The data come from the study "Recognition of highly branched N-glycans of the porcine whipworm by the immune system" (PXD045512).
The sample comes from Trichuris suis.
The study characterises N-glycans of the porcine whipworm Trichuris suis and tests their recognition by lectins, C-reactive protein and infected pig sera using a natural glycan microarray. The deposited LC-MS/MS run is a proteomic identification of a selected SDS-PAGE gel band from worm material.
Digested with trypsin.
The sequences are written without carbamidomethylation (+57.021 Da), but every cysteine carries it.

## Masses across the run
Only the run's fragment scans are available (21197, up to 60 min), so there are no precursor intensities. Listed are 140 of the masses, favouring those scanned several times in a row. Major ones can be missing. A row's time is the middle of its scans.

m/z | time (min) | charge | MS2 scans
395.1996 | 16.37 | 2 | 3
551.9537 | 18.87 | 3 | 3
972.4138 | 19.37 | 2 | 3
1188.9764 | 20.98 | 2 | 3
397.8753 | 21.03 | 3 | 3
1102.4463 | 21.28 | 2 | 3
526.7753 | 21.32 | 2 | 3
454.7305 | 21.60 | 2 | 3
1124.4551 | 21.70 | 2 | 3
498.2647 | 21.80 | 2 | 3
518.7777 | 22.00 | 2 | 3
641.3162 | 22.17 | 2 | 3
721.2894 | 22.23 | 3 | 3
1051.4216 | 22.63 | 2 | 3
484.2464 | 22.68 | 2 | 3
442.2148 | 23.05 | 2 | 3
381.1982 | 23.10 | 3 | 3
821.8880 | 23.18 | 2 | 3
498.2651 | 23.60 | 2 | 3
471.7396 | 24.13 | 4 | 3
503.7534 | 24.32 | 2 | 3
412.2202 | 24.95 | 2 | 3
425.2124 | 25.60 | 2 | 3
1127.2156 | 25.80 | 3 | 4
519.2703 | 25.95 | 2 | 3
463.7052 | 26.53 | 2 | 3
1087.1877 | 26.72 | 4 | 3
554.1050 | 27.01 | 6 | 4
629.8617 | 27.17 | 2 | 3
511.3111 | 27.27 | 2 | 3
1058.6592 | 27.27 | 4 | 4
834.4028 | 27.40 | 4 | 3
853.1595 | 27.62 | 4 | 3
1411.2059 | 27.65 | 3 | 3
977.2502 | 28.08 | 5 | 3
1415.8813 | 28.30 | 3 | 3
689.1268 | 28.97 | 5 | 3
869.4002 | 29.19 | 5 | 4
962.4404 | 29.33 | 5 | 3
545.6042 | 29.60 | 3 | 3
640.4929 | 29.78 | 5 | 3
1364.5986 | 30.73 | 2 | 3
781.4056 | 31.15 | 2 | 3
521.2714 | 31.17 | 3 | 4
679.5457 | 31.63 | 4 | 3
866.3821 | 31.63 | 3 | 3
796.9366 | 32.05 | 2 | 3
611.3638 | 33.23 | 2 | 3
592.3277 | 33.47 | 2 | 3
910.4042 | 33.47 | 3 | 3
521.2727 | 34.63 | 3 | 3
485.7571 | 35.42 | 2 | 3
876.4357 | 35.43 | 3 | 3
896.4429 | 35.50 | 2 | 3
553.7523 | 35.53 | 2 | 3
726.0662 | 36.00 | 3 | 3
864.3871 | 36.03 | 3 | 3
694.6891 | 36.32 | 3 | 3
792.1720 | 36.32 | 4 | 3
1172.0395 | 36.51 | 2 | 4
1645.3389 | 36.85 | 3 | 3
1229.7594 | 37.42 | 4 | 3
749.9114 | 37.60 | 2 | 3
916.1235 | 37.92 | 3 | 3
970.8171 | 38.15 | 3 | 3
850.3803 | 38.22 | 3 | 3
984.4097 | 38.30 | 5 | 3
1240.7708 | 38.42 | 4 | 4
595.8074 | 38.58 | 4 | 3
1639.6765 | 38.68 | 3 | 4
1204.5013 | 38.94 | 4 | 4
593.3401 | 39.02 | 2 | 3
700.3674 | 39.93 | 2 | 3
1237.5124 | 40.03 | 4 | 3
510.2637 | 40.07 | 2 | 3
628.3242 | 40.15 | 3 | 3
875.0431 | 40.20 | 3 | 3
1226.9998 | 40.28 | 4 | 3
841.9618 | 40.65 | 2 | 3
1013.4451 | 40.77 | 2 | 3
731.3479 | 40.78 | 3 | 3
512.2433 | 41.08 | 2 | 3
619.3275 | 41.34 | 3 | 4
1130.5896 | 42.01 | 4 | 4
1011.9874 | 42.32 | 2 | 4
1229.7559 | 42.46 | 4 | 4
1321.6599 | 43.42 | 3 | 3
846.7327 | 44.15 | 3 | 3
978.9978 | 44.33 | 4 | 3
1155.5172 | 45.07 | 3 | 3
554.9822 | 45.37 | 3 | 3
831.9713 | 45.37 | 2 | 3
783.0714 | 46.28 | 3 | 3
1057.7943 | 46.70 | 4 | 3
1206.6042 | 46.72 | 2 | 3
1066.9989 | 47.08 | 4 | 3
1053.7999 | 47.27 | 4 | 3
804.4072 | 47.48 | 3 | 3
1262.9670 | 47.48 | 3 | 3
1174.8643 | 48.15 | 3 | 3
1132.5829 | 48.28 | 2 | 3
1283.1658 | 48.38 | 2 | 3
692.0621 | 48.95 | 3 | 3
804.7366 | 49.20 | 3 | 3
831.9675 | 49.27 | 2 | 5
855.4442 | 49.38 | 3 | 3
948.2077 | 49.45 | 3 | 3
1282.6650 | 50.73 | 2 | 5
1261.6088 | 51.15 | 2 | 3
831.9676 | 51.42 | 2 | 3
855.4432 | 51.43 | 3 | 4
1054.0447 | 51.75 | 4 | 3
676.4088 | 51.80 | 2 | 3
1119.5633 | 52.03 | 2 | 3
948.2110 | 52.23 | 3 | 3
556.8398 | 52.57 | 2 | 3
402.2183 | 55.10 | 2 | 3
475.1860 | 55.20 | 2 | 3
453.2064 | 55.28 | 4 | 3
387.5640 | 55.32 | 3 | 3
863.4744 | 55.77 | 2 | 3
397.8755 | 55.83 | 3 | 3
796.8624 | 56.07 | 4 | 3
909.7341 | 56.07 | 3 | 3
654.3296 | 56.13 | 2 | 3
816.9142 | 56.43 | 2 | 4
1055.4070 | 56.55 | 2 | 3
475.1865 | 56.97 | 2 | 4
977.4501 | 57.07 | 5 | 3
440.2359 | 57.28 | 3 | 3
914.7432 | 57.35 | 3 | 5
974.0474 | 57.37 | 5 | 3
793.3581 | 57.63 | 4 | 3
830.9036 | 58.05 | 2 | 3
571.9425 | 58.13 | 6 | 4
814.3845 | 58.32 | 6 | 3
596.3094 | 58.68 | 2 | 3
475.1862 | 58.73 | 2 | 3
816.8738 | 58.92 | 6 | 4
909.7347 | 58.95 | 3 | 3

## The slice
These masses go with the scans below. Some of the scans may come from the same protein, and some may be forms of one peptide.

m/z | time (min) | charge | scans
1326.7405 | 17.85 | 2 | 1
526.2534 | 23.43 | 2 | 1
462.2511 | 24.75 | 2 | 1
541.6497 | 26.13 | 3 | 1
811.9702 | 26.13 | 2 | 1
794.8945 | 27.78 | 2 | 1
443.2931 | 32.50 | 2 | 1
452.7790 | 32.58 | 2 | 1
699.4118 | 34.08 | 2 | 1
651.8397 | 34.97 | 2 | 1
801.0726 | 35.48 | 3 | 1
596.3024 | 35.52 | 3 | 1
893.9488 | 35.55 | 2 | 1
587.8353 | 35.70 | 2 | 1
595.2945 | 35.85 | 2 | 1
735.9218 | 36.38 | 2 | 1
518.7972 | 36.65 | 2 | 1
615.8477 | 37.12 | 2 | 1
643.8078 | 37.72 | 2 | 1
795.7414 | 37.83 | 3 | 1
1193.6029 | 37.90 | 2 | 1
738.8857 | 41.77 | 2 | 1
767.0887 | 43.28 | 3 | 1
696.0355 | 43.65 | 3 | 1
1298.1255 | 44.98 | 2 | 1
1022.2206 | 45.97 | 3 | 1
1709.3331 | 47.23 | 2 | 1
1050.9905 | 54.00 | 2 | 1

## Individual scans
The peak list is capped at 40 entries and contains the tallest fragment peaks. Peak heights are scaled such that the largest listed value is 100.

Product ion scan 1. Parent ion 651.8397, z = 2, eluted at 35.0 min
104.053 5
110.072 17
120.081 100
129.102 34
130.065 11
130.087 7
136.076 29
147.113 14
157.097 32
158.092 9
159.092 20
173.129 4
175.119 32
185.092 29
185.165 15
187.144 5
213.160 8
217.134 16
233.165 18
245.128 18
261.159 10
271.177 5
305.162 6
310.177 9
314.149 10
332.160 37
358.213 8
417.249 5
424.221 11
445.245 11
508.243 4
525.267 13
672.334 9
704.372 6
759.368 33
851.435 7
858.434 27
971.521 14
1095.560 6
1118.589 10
Peptide call: SPFLVSFTNYK [0.99]
From: acetyl-CoA C-acyltransferase (M513_02620, A0A085MH20)
Interpreted peaks: 120.081 F immonium; 332.160 b(3); 129.102 y(1)-H2O; 759.368 y(6); 157.097 a(2); 136.076 Y immonium; 185.092 b(2); 858.434 y(7); 245.128 PF internal; 233.165 FL-CO internal; 217.134 PF-CO internal; 185.165 LV-CO internal; 971.521 y(8); 147.113 y(1); 525.267 y(4); 445.245 b(4); 424.221 y(3); 261.159 FL internal; 314.149 b(3)-H2O; 1118.589 y(9); 672.334 y(5); 310.177 y(2); 213.160 LV internal; 358.213 PFL internal; 130.087 y(1)-NH3; 417.249 a(4); 508.243 y(4)-NH3

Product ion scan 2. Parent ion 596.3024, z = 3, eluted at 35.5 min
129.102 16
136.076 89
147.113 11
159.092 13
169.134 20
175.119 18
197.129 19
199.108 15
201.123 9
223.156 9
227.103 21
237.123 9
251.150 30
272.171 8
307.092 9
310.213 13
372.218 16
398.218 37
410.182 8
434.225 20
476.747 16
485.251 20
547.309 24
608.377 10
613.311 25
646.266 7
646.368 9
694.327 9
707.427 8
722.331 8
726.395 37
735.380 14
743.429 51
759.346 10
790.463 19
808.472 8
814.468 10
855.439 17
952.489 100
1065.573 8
Peptide call: NPEMLHIPELQFYR [0.99]
From: STI1 domain-containing protein (M513_06998, A0A085N6T5)
Interpreted peaks: 952.489 y(7); 136.076 Y immonium; 726.395 y(5); 613.311 y(4); 227.103 PE internal; 485.251 y(3); 175.119 y(1); 855.439 y(6); 476.747 y(7)++; 199.108 PE-CO internal; 1065.573 y(8); 722.331 b(6)
Further peaks fit a co-eluting peptide: IHFPLVTYAPVISAEK (3+), giving 147.113 y(1); 251.150 b(2); 398.218 b(3); 434.225 y(4); 547.309 y(5); 707.427 b(6); 743.429 y(7); 808.472 b(7); 814.468 y(8)

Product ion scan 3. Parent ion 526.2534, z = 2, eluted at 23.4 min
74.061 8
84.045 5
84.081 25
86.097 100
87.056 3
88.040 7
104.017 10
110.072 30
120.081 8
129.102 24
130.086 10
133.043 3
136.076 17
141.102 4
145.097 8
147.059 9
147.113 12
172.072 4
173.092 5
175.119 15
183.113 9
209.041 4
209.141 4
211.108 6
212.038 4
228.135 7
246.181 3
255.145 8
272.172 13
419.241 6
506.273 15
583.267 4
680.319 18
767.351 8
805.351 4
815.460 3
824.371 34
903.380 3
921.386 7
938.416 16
Peptide call: INEM[Oxidation]EMLR [0.35]
From: Uncharacterized protein (M513_08565, A0A085NE13), if the peptide is right
Interpreted peaks: 86.097 L/I immonium; 824.371 y(6); 938.416 y(7); 175.119 y(1); 921.386 y(7)-NH3; 228.135 b(2); 211.108 b(2)-NH3; 419.241 y(3); 84.045 E-H2O immonium; 87.056 N immonium

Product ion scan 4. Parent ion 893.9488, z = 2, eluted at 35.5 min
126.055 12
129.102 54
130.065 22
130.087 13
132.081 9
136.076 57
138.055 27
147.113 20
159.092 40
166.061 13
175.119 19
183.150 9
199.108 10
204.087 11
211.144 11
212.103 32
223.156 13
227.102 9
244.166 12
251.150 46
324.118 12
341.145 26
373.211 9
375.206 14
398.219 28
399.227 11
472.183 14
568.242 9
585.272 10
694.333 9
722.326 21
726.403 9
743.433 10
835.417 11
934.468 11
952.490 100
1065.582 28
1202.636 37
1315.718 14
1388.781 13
The same neutral mass as scan 2, in a different charge state and at about the same time. The peaks in common include scan 2's b(6), y(1), y(5), y(7) and y(8).
Peptide call: NPEMLHIPELQFYR [0.99]
From: STI1 domain-containing protein (M513_06998, A0A085N6T5)
Interpreted peaks: 952.490 y(7); 136.076 Y immonium; 251.150 LH internal; 1202.636 y(9); 212.103 b(2); 1065.582 y(8); 341.145 b(3); 722.326 b(6); 175.119 y(1); 472.183 b(4); 1315.718 y(10); 223.156 LH-CO internal; 324.118 b(3)-NH3; 934.468 y(7)-H2O; 835.417 b(7); 211.144 IP internal; 199.108 PE-CO internal; 585.272 b(5); 726.403 y(5); 694.333 a(6); 227.102 PE internal; 183.150 IP-CO internal; 568.242 b(5)-NH3

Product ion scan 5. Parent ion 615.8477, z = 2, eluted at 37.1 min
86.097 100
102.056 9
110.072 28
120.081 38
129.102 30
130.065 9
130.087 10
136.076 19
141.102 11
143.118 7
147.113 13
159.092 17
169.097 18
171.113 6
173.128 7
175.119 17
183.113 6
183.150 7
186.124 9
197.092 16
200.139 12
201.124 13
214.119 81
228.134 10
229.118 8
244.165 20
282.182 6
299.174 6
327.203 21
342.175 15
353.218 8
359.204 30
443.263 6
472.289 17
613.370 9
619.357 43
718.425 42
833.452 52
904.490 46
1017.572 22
Peptide call: VNLADVFLPSR [0.99]
From: Proteasomal ubiquitin receptor ADRM1 homolog (M513_12259, A0A085MTH6)
Interpreted peaks: 86.097 L/I immonium; 214.119 b(2); 833.452 y(7); 904.490 y(8); 619.357 y(5); 718.425 y(6); 120.081 F immonium; 359.204 y(3); 1017.572 y(9); 327.203 b(3); 472.289 y(4); 175.119 y(1); 197.092 b(2)-NH3; 342.175 y(3)-NH3; 200.139 NL-CO internal; 228.134 NL internal; 186.124 a(2); 299.174 NLA internal

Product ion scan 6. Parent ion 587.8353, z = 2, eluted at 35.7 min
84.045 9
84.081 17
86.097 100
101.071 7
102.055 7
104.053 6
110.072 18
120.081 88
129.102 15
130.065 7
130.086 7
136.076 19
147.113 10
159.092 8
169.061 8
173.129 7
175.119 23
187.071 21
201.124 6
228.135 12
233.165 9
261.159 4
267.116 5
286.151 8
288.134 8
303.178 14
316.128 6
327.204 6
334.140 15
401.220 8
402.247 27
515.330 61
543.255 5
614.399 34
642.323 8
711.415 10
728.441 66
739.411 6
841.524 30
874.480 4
Peptide call: EGFLNVLVQR [0.99]
From: Large ribosomal subunit protein uL30 (M513_05122, A0A085N0N0)
Interpreted peaks: 86.097 L/I immonium; 120.081 F immonium; 728.441 y(6); 515.330 y(4); 614.399 y(5); 841.524 y(7); 402.247 y(3); 175.119 y(1); 187.071 b(2); 334.140 b(3); 303.178 y(2); 228.135 LN internal; 711.415 y(6)-NH3; 233.165 FL-CO internal; 84.045 E-H2O immonium; 642.323 b(6)-H2O; 169.061 b(2)-H2O; 286.151 y(2)-NH3; 102.055 a(1); 101.071 Q immonium; 327.204 LNV internal; 316.128 b(3)-H2O; 543.255 b(5)-H2O; 261.159 FL internal

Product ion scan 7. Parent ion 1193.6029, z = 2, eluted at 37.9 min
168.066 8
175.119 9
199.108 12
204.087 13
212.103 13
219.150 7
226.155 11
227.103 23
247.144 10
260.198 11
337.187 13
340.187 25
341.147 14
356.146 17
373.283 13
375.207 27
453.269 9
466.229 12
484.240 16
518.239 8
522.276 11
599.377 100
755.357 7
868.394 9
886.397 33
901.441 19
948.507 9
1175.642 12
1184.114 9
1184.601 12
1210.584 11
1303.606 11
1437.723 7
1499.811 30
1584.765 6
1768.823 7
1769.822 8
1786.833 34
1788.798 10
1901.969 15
Peptide call: KPEEPSSMPNLGGLFSDPELLK selected as M+1 [0.90]
From: STI1 domain-containing protein (M513_06998, A0A085N6T5)
Interpreted peaks: 599.377 y(5); 1786.833 b(17); 886.397 b(8); 1499.811 y(14); 340.187 PEL internal; 227.103 PE internal; 356.146 PEE internal; 484.240 b(4); 1901.969 y(18); 373.283 y(3); 212.103 PN internal; 337.187 b(3)-H2O; 1175.642 y(11); 199.108 PE-CO internal; 466.229 b(4)-H2O; 1184.601 parent-NH3++; 226.155 b(2); 1210.584 b(11); 260.198 y(2); 453.269 PELL internal; 868.394 b(8)-H2O; 948.507 y(8); 1769.822 b(17)-H2O M+1; 755.357 b(7); 1768.823 b(17)-H2O; 1584.765 b(15)

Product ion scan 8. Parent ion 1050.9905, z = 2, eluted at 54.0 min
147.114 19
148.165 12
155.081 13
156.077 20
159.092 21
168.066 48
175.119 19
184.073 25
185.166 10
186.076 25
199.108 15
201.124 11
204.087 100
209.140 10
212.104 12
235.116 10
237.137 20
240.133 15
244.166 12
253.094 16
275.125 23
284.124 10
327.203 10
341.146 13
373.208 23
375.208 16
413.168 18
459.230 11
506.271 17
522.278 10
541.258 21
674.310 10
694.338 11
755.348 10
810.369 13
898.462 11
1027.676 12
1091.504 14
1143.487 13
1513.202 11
Peptide call: unidentified

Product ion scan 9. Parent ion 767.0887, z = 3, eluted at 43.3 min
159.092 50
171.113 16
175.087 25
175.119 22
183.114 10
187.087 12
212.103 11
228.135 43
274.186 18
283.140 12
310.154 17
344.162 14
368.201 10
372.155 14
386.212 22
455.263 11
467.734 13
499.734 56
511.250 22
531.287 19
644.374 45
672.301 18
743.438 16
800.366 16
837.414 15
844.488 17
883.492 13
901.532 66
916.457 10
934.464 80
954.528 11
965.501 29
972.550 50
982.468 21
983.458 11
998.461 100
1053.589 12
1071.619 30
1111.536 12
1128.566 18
Peptide call: LNLNPANIDYVVAGTVIQEVR selected as M+1 [0.99]
From: acetyl-CoA C-acyltransferase (M513_02620, A0A085MH20)
Interpreted peaks: 972.550 y(9); 644.374 y(5); 228.135 b(2); 1071.619 y(10); 965.501 b(9); 511.250 PANID internal; 175.119 y(1); 531.287 y(4); 274.186 y(2); 1128.566 b(10); 844.488 y(7); 743.438 y(6); 883.492 y(8)-H2O; 1053.589 y(10)-H2O; 283.140 NPA internal; 1111.536 b(10)-NH3; 954.528 y(9)-H2O; 455.263 b(4)

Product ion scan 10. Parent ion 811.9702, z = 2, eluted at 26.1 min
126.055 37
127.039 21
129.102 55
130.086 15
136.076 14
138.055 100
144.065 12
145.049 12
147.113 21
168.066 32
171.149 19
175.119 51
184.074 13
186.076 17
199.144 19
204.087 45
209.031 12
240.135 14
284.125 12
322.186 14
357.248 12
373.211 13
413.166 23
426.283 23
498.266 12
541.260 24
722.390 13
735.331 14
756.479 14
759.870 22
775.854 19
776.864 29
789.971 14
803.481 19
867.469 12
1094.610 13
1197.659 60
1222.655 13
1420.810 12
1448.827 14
Peptide call: VVARPTNEQVQLLR [0.99]
From: STI1 domain-containing protein (M513_06998, A0A085N6T5)
Interpreted peaks: 1197.659 y(10); 175.119 y(1); 426.283 b(4); 199.144 b(2); 171.149 a(2); 756.479 y(6); 1448.827 b(13); 1222.655 b(11); 867.469 b(8); 498.266 b(9)++

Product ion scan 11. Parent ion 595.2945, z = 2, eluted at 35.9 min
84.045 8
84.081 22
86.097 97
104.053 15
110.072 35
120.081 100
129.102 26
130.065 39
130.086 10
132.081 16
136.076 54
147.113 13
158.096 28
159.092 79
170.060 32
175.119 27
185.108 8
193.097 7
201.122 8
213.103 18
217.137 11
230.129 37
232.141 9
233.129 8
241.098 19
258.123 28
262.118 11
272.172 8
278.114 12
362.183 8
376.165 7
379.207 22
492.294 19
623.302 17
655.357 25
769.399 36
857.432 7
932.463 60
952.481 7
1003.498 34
Peptide call: WAYNYLFGR [0.99]
From: BPTI/Kunitz inhibitor domain-containing protein (M513_01218, A0A085NMY4)
Interpreted peaks: 120.081 F immonium; 86.097 L/I immonium; 159.092 W immonium; 932.463 y(7); 136.076 Y immonium; 230.129 a(2); 769.399 y(6); 1003.498 y(8); 258.123 b(2); 175.119 y(1); 655.357 y(5); 379.207 y(3); 492.294 y(4); 278.114 YN internal; 232.141 y(2); 362.183 y(3)-NH3

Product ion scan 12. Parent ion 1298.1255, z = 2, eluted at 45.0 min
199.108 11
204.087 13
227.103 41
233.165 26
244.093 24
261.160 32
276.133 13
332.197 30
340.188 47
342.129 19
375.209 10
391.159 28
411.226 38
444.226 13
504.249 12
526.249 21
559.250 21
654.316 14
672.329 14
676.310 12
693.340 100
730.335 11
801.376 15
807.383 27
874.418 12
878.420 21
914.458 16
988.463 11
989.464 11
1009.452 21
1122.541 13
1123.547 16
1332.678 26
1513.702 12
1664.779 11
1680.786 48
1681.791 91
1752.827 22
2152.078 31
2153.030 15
Peptide call: IFQDPELAPAFQDIMANPGNMFK selected as M+1 [0.65] / IFQDPELAPAFQ[Deamidated]DIMANPGNMFK [0.20]
The extra dalton could be deamidation or an isotope peak.
From: STI1 domain-containing protein (M513_06998, A0A085N6T5)
Interpreted peaks for the first candidate: 693.340 y(6); 1681.791 y(15) M+1; 1680.786 y(15); 340.188 PEL internal; 411.226 PELA internal; 261.160 b(2); 391.159 FQD internal; 807.383 y(7); 233.165 a(2); 1009.452 y(9); 559.250 PAFQD internal; 878.420 y(8); 342.129 DPE internal; 914.458 b(8); 1123.547 y(10) M+1; 1122.541 y(10); 444.226 PAFQ internal; 504.249 b(4); 676.310 y(6)-NH3; 730.335 b(6); 988.463 y(18)-H2O++

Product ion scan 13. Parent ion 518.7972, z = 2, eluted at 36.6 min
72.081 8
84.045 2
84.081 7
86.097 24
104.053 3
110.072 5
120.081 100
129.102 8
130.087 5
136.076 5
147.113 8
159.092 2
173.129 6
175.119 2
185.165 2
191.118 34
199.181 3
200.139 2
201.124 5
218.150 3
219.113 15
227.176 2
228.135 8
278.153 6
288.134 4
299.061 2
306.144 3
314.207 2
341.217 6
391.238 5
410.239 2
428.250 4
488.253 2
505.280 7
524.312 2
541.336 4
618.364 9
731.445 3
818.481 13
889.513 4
Peptide call: FASLLNLMK [0.99]
From: STI1 domain-containing protein (M513_06998, A0A085N6T5)
Interpreted peaks: 120.081 F immonium; 191.118 a(2); 86.097 L/I immonium; 219.113 b(2); 818.481 y(7); 618.364 y(5); 129.102 y(1)-H2O; 228.135 LN internal; 147.113 y(1); 84.081 K-NH3 immonium; 505.280 y(4); 341.217 LLN internal; 278.153 y(2); 173.129 SL-CO internal; 130.087 y(1)-NH3; 201.124 SL internal; 391.238 y(3); 428.250 SLLN internal; 889.513 y(8); 288.134 b(3)-H2O; 306.144 b(3); 731.445 y(6); 199.181 LL-CO internal; 104.053 M immonium; 200.139 LN-CO internal; 488.253 y(4)-NH3; 227.176 LL internal; 314.207 SLL internal

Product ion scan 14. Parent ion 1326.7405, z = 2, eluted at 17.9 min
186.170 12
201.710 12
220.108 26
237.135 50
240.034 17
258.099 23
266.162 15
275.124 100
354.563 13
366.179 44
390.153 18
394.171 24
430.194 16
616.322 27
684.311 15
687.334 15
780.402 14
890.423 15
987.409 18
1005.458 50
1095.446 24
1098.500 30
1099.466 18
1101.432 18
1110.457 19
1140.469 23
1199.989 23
Peptide call: unassigned

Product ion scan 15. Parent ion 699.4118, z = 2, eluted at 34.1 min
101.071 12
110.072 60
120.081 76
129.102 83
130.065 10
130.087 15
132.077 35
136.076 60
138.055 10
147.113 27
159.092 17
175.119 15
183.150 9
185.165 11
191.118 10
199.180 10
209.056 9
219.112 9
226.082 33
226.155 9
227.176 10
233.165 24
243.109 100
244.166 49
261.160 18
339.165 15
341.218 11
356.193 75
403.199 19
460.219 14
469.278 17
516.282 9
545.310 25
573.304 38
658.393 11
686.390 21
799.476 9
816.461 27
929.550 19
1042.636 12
Peptide call: NQLLLGPAYAIPK [0.99]
From: acetyl-CoA C-acyltransferase (M513_02620, A0A085MH20)
Interpreted peaks: 243.109 b(2); 129.102 y(1)-H2O; 356.193 b(3); 136.076 Y immonium; 244.166 y(2); 226.082 b(2)-NH3; 147.113 y(1); 816.461 y(8); 403.199 PAYA internal; 929.550 y(9); 469.278 b(4); 339.165 b(3)-NH3; 130.087 y(1)-NH3; 101.071 Q immonium; 1042.636 y(10); 199.180 LL-CO internal; 227.176 LL internal; 226.155 y(2)-H2O; 516.282 PAYAI internal

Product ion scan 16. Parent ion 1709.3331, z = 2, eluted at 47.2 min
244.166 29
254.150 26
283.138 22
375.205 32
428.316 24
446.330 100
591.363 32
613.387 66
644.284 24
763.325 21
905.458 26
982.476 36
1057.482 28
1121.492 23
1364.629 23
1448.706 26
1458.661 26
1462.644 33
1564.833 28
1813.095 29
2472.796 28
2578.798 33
Peptide call: no confident match

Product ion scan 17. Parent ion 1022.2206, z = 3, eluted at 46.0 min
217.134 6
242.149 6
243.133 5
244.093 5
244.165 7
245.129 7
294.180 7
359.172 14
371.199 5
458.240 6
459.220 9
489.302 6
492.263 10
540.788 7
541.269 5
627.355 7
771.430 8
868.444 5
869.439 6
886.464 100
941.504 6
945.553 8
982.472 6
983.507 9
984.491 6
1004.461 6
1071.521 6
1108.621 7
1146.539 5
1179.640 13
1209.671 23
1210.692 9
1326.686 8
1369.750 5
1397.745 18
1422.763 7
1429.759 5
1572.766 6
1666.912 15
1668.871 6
Peptide call: unassigned

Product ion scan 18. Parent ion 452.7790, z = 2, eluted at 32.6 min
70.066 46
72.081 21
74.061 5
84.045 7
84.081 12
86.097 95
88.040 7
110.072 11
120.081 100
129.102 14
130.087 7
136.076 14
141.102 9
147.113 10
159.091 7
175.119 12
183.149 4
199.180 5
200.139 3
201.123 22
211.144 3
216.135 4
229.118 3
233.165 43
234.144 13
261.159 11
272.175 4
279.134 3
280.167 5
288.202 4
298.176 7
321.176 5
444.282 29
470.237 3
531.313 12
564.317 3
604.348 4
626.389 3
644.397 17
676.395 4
Peptide call: FLLSPLSK [0.99]
From: EGF-like domain-containing protein (M513_07076, A0A085N8N7)
Interpreted peaks: 120.081 F immonium; 86.097 L/I immonium; 70.066 P immonium; 233.165 a(2); 444.282 y(4); 201.123 LS internal; 644.397 y(6); 129.102 y(1)-H2O; 234.144 y(2); 531.313 y(5); 84.081 K-NH3 immonium; 261.159 b(2); 147.113 y(1); 298.176 LSP internal; 130.087 y(1)-NH3; 280.167 LSP-H2O internal; 216.135 y(2)-H2O; 183.149 PL-CO internal; 211.144 PL internal; 626.389 y(6)-H2O

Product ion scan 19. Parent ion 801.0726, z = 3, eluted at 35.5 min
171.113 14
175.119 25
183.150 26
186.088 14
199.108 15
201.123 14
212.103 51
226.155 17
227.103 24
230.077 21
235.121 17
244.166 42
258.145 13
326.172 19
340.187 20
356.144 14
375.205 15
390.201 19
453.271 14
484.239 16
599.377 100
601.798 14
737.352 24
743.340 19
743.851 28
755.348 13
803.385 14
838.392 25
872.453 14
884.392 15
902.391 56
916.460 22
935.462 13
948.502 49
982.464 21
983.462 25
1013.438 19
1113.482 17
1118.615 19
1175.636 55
Peptide call: KPEEPSSM[Oxidation]PNLGGLFSDPELLK [0.90]
From: STI1 domain-containing protein (M513_06998, A0A085N6T5)
Interpreted peaks: 599.377 y(5); 902.391 b(8); 1175.636 y(11); 948.502 y(8); 838.392 b(8)-CH4SO; 737.352 b(7)-H2O; 340.187 PEL internal; 1118.615 y(10); 1113.482 b(10); 226.155 b(2); 484.239 b(4); 884.392 b(8)-H2O; 375.205 GGLF internal; 356.144 PEE internal; 453.271 PELL internal; 755.348 b(7)

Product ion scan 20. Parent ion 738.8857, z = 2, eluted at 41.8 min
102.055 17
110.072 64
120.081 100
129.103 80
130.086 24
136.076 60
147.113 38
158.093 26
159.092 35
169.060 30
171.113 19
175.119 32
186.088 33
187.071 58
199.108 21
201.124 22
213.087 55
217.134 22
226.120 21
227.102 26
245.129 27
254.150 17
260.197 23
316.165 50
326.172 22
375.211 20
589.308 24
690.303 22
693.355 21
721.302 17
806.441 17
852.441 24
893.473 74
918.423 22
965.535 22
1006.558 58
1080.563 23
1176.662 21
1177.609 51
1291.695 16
Peptide call: NADGLLSLEEFIR [0.95]
From: EF-hand domain-containing protein (M513_02056, A0A085MIX5)
Interpreted peaks: 120.081 F immonium; 893.473 y(7); 1006.558 y(8); 186.088 b(2); 175.119 y(1); 169.060 b(2)-NH3; 158.093 a(2); 1176.662 y(10); 693.355 y(5); 806.441 y(6); 102.055 E immonium; 1291.695 y(11)

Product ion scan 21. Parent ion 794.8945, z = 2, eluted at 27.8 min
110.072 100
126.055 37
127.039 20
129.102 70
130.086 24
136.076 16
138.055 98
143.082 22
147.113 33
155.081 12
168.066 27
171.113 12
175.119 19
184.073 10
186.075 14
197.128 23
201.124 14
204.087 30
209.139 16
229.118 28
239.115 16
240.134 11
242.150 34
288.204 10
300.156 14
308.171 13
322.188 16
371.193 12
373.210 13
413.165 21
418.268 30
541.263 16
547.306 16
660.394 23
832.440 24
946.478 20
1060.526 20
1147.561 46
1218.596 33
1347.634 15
Peptide call: AAVEASNNGDLESALK [0.99]
From: STI1 domain-containing protein (M513_06998, A0A085N6T5)
Interpreted peaks: 129.102 y(1)-H2O; 1147.561 y(11); 242.150 b(3); 147.113 y(1); 1218.596 y(12); 418.268 y(4); 832.440 y(8); 130.086 y(1)-NH3; 660.394 y(6); 143.082 b(2); 946.478 y(9); 1060.526 y(10); 547.306 y(5); 1347.634 y(13); 300.156 AVE internal; 371.193 b(4)

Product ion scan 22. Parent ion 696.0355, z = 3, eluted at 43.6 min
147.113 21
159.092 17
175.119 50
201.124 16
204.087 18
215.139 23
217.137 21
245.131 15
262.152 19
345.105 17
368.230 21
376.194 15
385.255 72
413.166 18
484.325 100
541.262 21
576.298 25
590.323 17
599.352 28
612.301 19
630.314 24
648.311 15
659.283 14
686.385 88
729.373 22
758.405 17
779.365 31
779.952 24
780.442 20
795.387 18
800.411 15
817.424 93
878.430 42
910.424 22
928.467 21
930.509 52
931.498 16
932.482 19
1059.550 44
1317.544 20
Peptide call: SGVSEVAVAAGVELMSDVPIR [0.99]
From: acetyl-CoA C-acyltransferase (M513_02620, A0A085MH20)
Interpreted peaks: 484.325 y(4); 817.424 y(7); 686.385 y(6); 385.255 y(3); 930.509 y(8); 175.119 y(1); 1059.550 y(9); 599.352 y(5); 630.314 b(7); 729.373 b(8); 217.137 LM-CO internal; 541.262 b(6)-H2O; 368.230 y(3)-NH3; 928.467 b(11); 612.301 b(7)-H2O; 800.411 b(9); 245.131 LM internal

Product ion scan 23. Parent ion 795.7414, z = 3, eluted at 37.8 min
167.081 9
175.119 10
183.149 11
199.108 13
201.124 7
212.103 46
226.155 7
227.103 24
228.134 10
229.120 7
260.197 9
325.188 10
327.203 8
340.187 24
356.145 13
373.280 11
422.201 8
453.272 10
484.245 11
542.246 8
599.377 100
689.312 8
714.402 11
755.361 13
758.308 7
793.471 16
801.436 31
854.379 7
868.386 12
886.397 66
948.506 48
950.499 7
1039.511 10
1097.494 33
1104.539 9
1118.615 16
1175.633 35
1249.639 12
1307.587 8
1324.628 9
Relative to scan 19, the neutral mass is about 15.99 Da lighter. Recurring here: that scan's b(2), b(4), b(7), y(5), y(8), y(10) and y(11). Moved by the same mass: scan 19's b(8) to 886.397, b(10) to 1097.494.
Peptide call: KPEEPSSMPNLGGLFSDPELLK [0.99]
From: STI1 domain-containing protein (M513_06998, A0A085N6T5)
Interpreted peaks: 599.377 y(5); 886.397 b(8); 948.506 y(8); 212.103 PN internal; 1175.633 y(11); 1097.494 b(10); 801.436 y(7); 227.103 PE internal; 340.187 PEL internal; 1118.615 y(10); 356.145 PEE internal; 755.361 b(7); 199.108 PE-CO internal; 868.386 b(8)-H2O; 373.280 y(3); 484.245 b(4); 714.402 y(6); 325.188 PNL internal; 228.134 NL internal; 453.272 PELL internal; 1324.628 b(13); 260.197 y(2); 327.203 a(3); 1307.587 b(13)-NH3; 226.155 b(2)

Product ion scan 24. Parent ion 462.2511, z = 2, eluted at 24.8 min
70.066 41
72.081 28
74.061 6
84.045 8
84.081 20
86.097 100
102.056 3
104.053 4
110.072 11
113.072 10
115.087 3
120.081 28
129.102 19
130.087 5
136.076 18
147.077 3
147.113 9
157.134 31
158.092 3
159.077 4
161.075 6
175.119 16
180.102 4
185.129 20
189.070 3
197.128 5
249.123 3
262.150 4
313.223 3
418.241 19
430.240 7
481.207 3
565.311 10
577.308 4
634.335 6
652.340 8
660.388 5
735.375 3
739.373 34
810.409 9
Peptide call: LASSFGVSR [0.99]
From: acetyl-CoA C-acyltransferase (M513_02620, A0A085MH20)
Interpreted peaks: 86.097 L/I immonium; 739.373 y(7); 157.134 a(2); 72.081 V immonium; 120.081 F immonium; 185.129 b(2); 418.241 y(4); 175.119 y(1); 565.311 y(5); 810.409 y(8); 652.340 y(6); 634.335 y(6)-H2O; 159.077 AS internal; 262.150 y(2); 158.092 y(1)-NH3

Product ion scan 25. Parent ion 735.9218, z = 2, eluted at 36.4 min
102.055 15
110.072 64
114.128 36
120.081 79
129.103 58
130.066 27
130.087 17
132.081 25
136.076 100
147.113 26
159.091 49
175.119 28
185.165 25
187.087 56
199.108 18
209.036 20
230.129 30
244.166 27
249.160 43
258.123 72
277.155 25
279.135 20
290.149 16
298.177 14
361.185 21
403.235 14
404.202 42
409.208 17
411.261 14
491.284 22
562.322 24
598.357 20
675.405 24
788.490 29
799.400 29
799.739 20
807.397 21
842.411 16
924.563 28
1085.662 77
Peptide call: AWQPTVLLASAVSK [0.99]
From: Raptor N-terminal CASPase-like domain-containing protein (M513_08523, A0A085M028)
Interpreted peaks: 1085.662 y(11); 258.123 b(2); 129.103 y(1)-H2O; 159.091 W immonium; 230.129 a(2); 788.490 y(8); 147.113 y(1); 675.405 y(7); 562.322 y(6); 491.284 y(5); 598.357 y(12)-H2O++; 130.087 y(1)-NH3; 411.261 PTVL internal; 298.177 PTV internal

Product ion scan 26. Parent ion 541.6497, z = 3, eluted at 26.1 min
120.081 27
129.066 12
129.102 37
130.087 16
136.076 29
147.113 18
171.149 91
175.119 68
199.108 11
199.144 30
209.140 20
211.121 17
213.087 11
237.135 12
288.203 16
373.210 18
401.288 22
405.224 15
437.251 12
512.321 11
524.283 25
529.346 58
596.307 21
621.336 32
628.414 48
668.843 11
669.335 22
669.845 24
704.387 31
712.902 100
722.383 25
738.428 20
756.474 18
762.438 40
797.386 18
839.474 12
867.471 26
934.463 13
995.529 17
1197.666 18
Same neutral mass as scan 10, at another charge and at about the same time. The peaks in common include scan 10's b(2), b(8), y(1), y(6) and y(10).
Peptide call: VVARPTNEQVQLLR [0.99]
From: STI1 domain-containing protein (M513_06998, A0A085N6T5)
Interpreted peaks: 712.902 y(12)++; 171.149 a(2); 175.119 y(1); 529.346 y(4); 628.414 y(5); 762.438 y(13)++; 704.387 y(12)-NH3++; 199.144 b(2); 867.471 b(8); 401.288 y(3); 738.428 b(7); 756.474 y(6); 1197.666 y(10); 995.529 b(9); 288.203 y(2); 839.474 a(8); 512.321 y(4)-NH3; 199.108 PT internal

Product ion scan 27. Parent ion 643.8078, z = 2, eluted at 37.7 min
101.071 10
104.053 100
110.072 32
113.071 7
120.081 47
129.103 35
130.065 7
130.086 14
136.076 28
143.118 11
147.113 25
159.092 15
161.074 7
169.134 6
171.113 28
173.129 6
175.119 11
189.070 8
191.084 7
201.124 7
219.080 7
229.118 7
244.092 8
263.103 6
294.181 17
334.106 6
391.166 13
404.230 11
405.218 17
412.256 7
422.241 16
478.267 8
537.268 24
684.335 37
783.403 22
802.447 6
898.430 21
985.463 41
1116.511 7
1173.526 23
Peptide call: LGMSDVFDQFK [0.99]
From: Serpin domain-containing protein (M514_05736, A0A085NAK9)
Interpreted peaks: 104.053 M immonium; 120.081 F immonium; 985.463 y(8); 684.335 y(5); 129.103 y(1)-H2O; 171.113 b(2); 147.113 y(1); 537.268 y(4); 1173.526 y(10); 783.403 y(6); 898.430 y(7); 405.218 y(3)-NH3; 294.181 y(2); 422.241 y(3); 130.086 y(1)-NH3; 143.118 a(2); 404.230 y(3)-H2O; 101.071 Q immonium; 189.070 GM internal; 244.092 DQ internal; 191.084 MS-CO internal; 1116.511 y(9); 161.074 GM-CO internal; 219.080 MS internal; 334.106 MSD internal; 263.103 FD internal

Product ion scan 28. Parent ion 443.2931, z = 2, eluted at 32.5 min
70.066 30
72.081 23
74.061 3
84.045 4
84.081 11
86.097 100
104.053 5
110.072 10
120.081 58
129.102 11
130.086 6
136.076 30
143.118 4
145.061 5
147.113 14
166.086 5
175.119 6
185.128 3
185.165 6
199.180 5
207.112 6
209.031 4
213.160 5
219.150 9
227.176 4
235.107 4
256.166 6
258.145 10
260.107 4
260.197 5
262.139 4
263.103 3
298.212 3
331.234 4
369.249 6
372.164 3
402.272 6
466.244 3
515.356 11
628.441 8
Peptide call: SGLLLAAIK [0.99]
From: Tyrosine--tRNA ligase, cytoplasmic (M513_09439, A0A085LXP6)
Interpreted peaks: 86.097 L/I immonium; 147.113 y(1); 515.356 y(5); 84.081 K-NH3 immonium; 129.102 y(1)-H2O; 258.145 b(3); 628.441 y(6); 130.086 y(1)-NH3; 256.166 LAA internal; 402.272 y(4); 369.249 LLAA internal; 260.197 y(2); 145.061 b(2); 331.234 y(3); 298.212 LLA internal

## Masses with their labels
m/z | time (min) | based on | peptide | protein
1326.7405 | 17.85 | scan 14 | unknown | -
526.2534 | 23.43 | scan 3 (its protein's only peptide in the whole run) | INEM[Oxidation]EMLR (only a guess) | Uncharacterized protein (A0A085NE13), if the peptide is right (rests on one peptide)
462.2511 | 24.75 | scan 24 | LASSFGVSR | acetyl-CoA C-acyltransferase (A0A085MH20)
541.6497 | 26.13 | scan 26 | VVARPTNEQVQLLR | STI1 domain-containing protein (A0A085N6T5)
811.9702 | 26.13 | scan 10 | VVARPTNEQVQLLR | STI1 domain-containing protein (A0A085N6T5)
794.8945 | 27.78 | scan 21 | AAVEASNNGDLESALK | STI1 domain-containing protein (A0A085N6T5)
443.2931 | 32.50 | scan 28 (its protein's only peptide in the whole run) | SGLLLAAIK | Tyrosine--tRNA ligase, cytoplasmic (A0A085LXP6) (rests on one peptide)
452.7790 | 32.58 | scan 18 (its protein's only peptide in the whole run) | FLLSPLSK | EGF-like domain-containing protein (A0A085N8N7) (rests on one peptide)
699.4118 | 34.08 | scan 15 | NQLLLGPAYAIPK | acetyl-CoA C-acyltransferase (A0A085MH20)
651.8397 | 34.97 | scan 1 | SPFLVSFTNYK | acetyl-CoA C-acyltransferase (A0A085MH20)
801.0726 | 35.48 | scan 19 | KPEEPSSM[Oxidation]PNLGGLFSDPELLK | STI1 domain-containing protein (A0A085N6T5)
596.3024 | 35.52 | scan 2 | NPEMLHIPELQFYR | STI1 domain-containing protein (A0A085N6T5)
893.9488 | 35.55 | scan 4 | NPEMLHIPELQFYR | STI1 domain-containing protein (A0A085N6T5)
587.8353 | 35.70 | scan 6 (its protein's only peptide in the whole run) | EGFLNVLVQR | Large ribosomal subunit protein uL30 (A0A085N0N0) (rests on one peptide)
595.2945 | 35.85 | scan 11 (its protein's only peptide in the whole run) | WAYNYLFGR | BPTI/Kunitz inhibitor domain-containing protein (A0A085NMY4) (rests on one peptide)
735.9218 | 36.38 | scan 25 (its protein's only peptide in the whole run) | AWQPTVLLASAVSK | Raptor N-terminal CASPase-like domain-containing protein (A0A085M028) (rests on one peptide)
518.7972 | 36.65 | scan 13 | FASLLNLMK | STI1 domain-containing protein (A0A085N6T5)
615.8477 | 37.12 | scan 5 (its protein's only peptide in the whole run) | VNLADVFLPSR | Proteasomal ubiquitin receptor ADRM1 homolog (A0A085MTH6) (rests on one peptide)
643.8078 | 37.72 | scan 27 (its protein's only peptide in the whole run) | LGMSDVFDQFK | Serpin domain-containing protein (A0A085NAK9) (rests on one peptide)
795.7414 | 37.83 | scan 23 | KPEEPSSMPNLGGLFSDPELLK | STI1 domain-containing protein (A0A085N6T5)
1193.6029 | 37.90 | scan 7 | KPEEPSSMPNLGGLFSDPELLK selected as M+1 | STI1 domain-containing protein (A0A085N6T5)
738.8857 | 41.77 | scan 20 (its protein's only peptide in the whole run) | NADGLLSLEEFIR | EF-hand domain-containing protein (A0A085MIX5) (rests on one peptide)
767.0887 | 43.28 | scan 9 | LNLNPANIDYVVAGTVIQEVR selected as M+1 | acetyl-CoA C-acyltransferase (A0A085MH20)
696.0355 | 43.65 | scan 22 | SGVSEVAVAAGVELMSDVPIR | acetyl-CoA C-acyltransferase (A0A085MH20)
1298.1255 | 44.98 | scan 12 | IFQDPELAPAFQDIMANPGNMFK selected as M+1 (uncertain) | STI1 domain-containing protein (A0A085N6T5)
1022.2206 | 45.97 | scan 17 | unknown | -
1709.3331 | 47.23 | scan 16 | unknown | -
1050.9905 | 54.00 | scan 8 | unknown | -

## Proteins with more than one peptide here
- Scans 1, 9, 15, 22 and 24: 5 peptides of acetyl-CoA C-acyltransferase (M513_02620, A0A085MH20). These scans cover residues 54-64, 83-103, 146-166, 257-265 and 377-389 of its 502 residues.
- Scans 2, 4, 7, 10, 12, 13, 19, 21, 23 and 26: 6 peptides of STI1 domain-containing protein (M513_06998, A0A085N6T5). These scans cover residues 2-15, 24-37, 111-126, 263-307 and 314-322 of its 353 residues.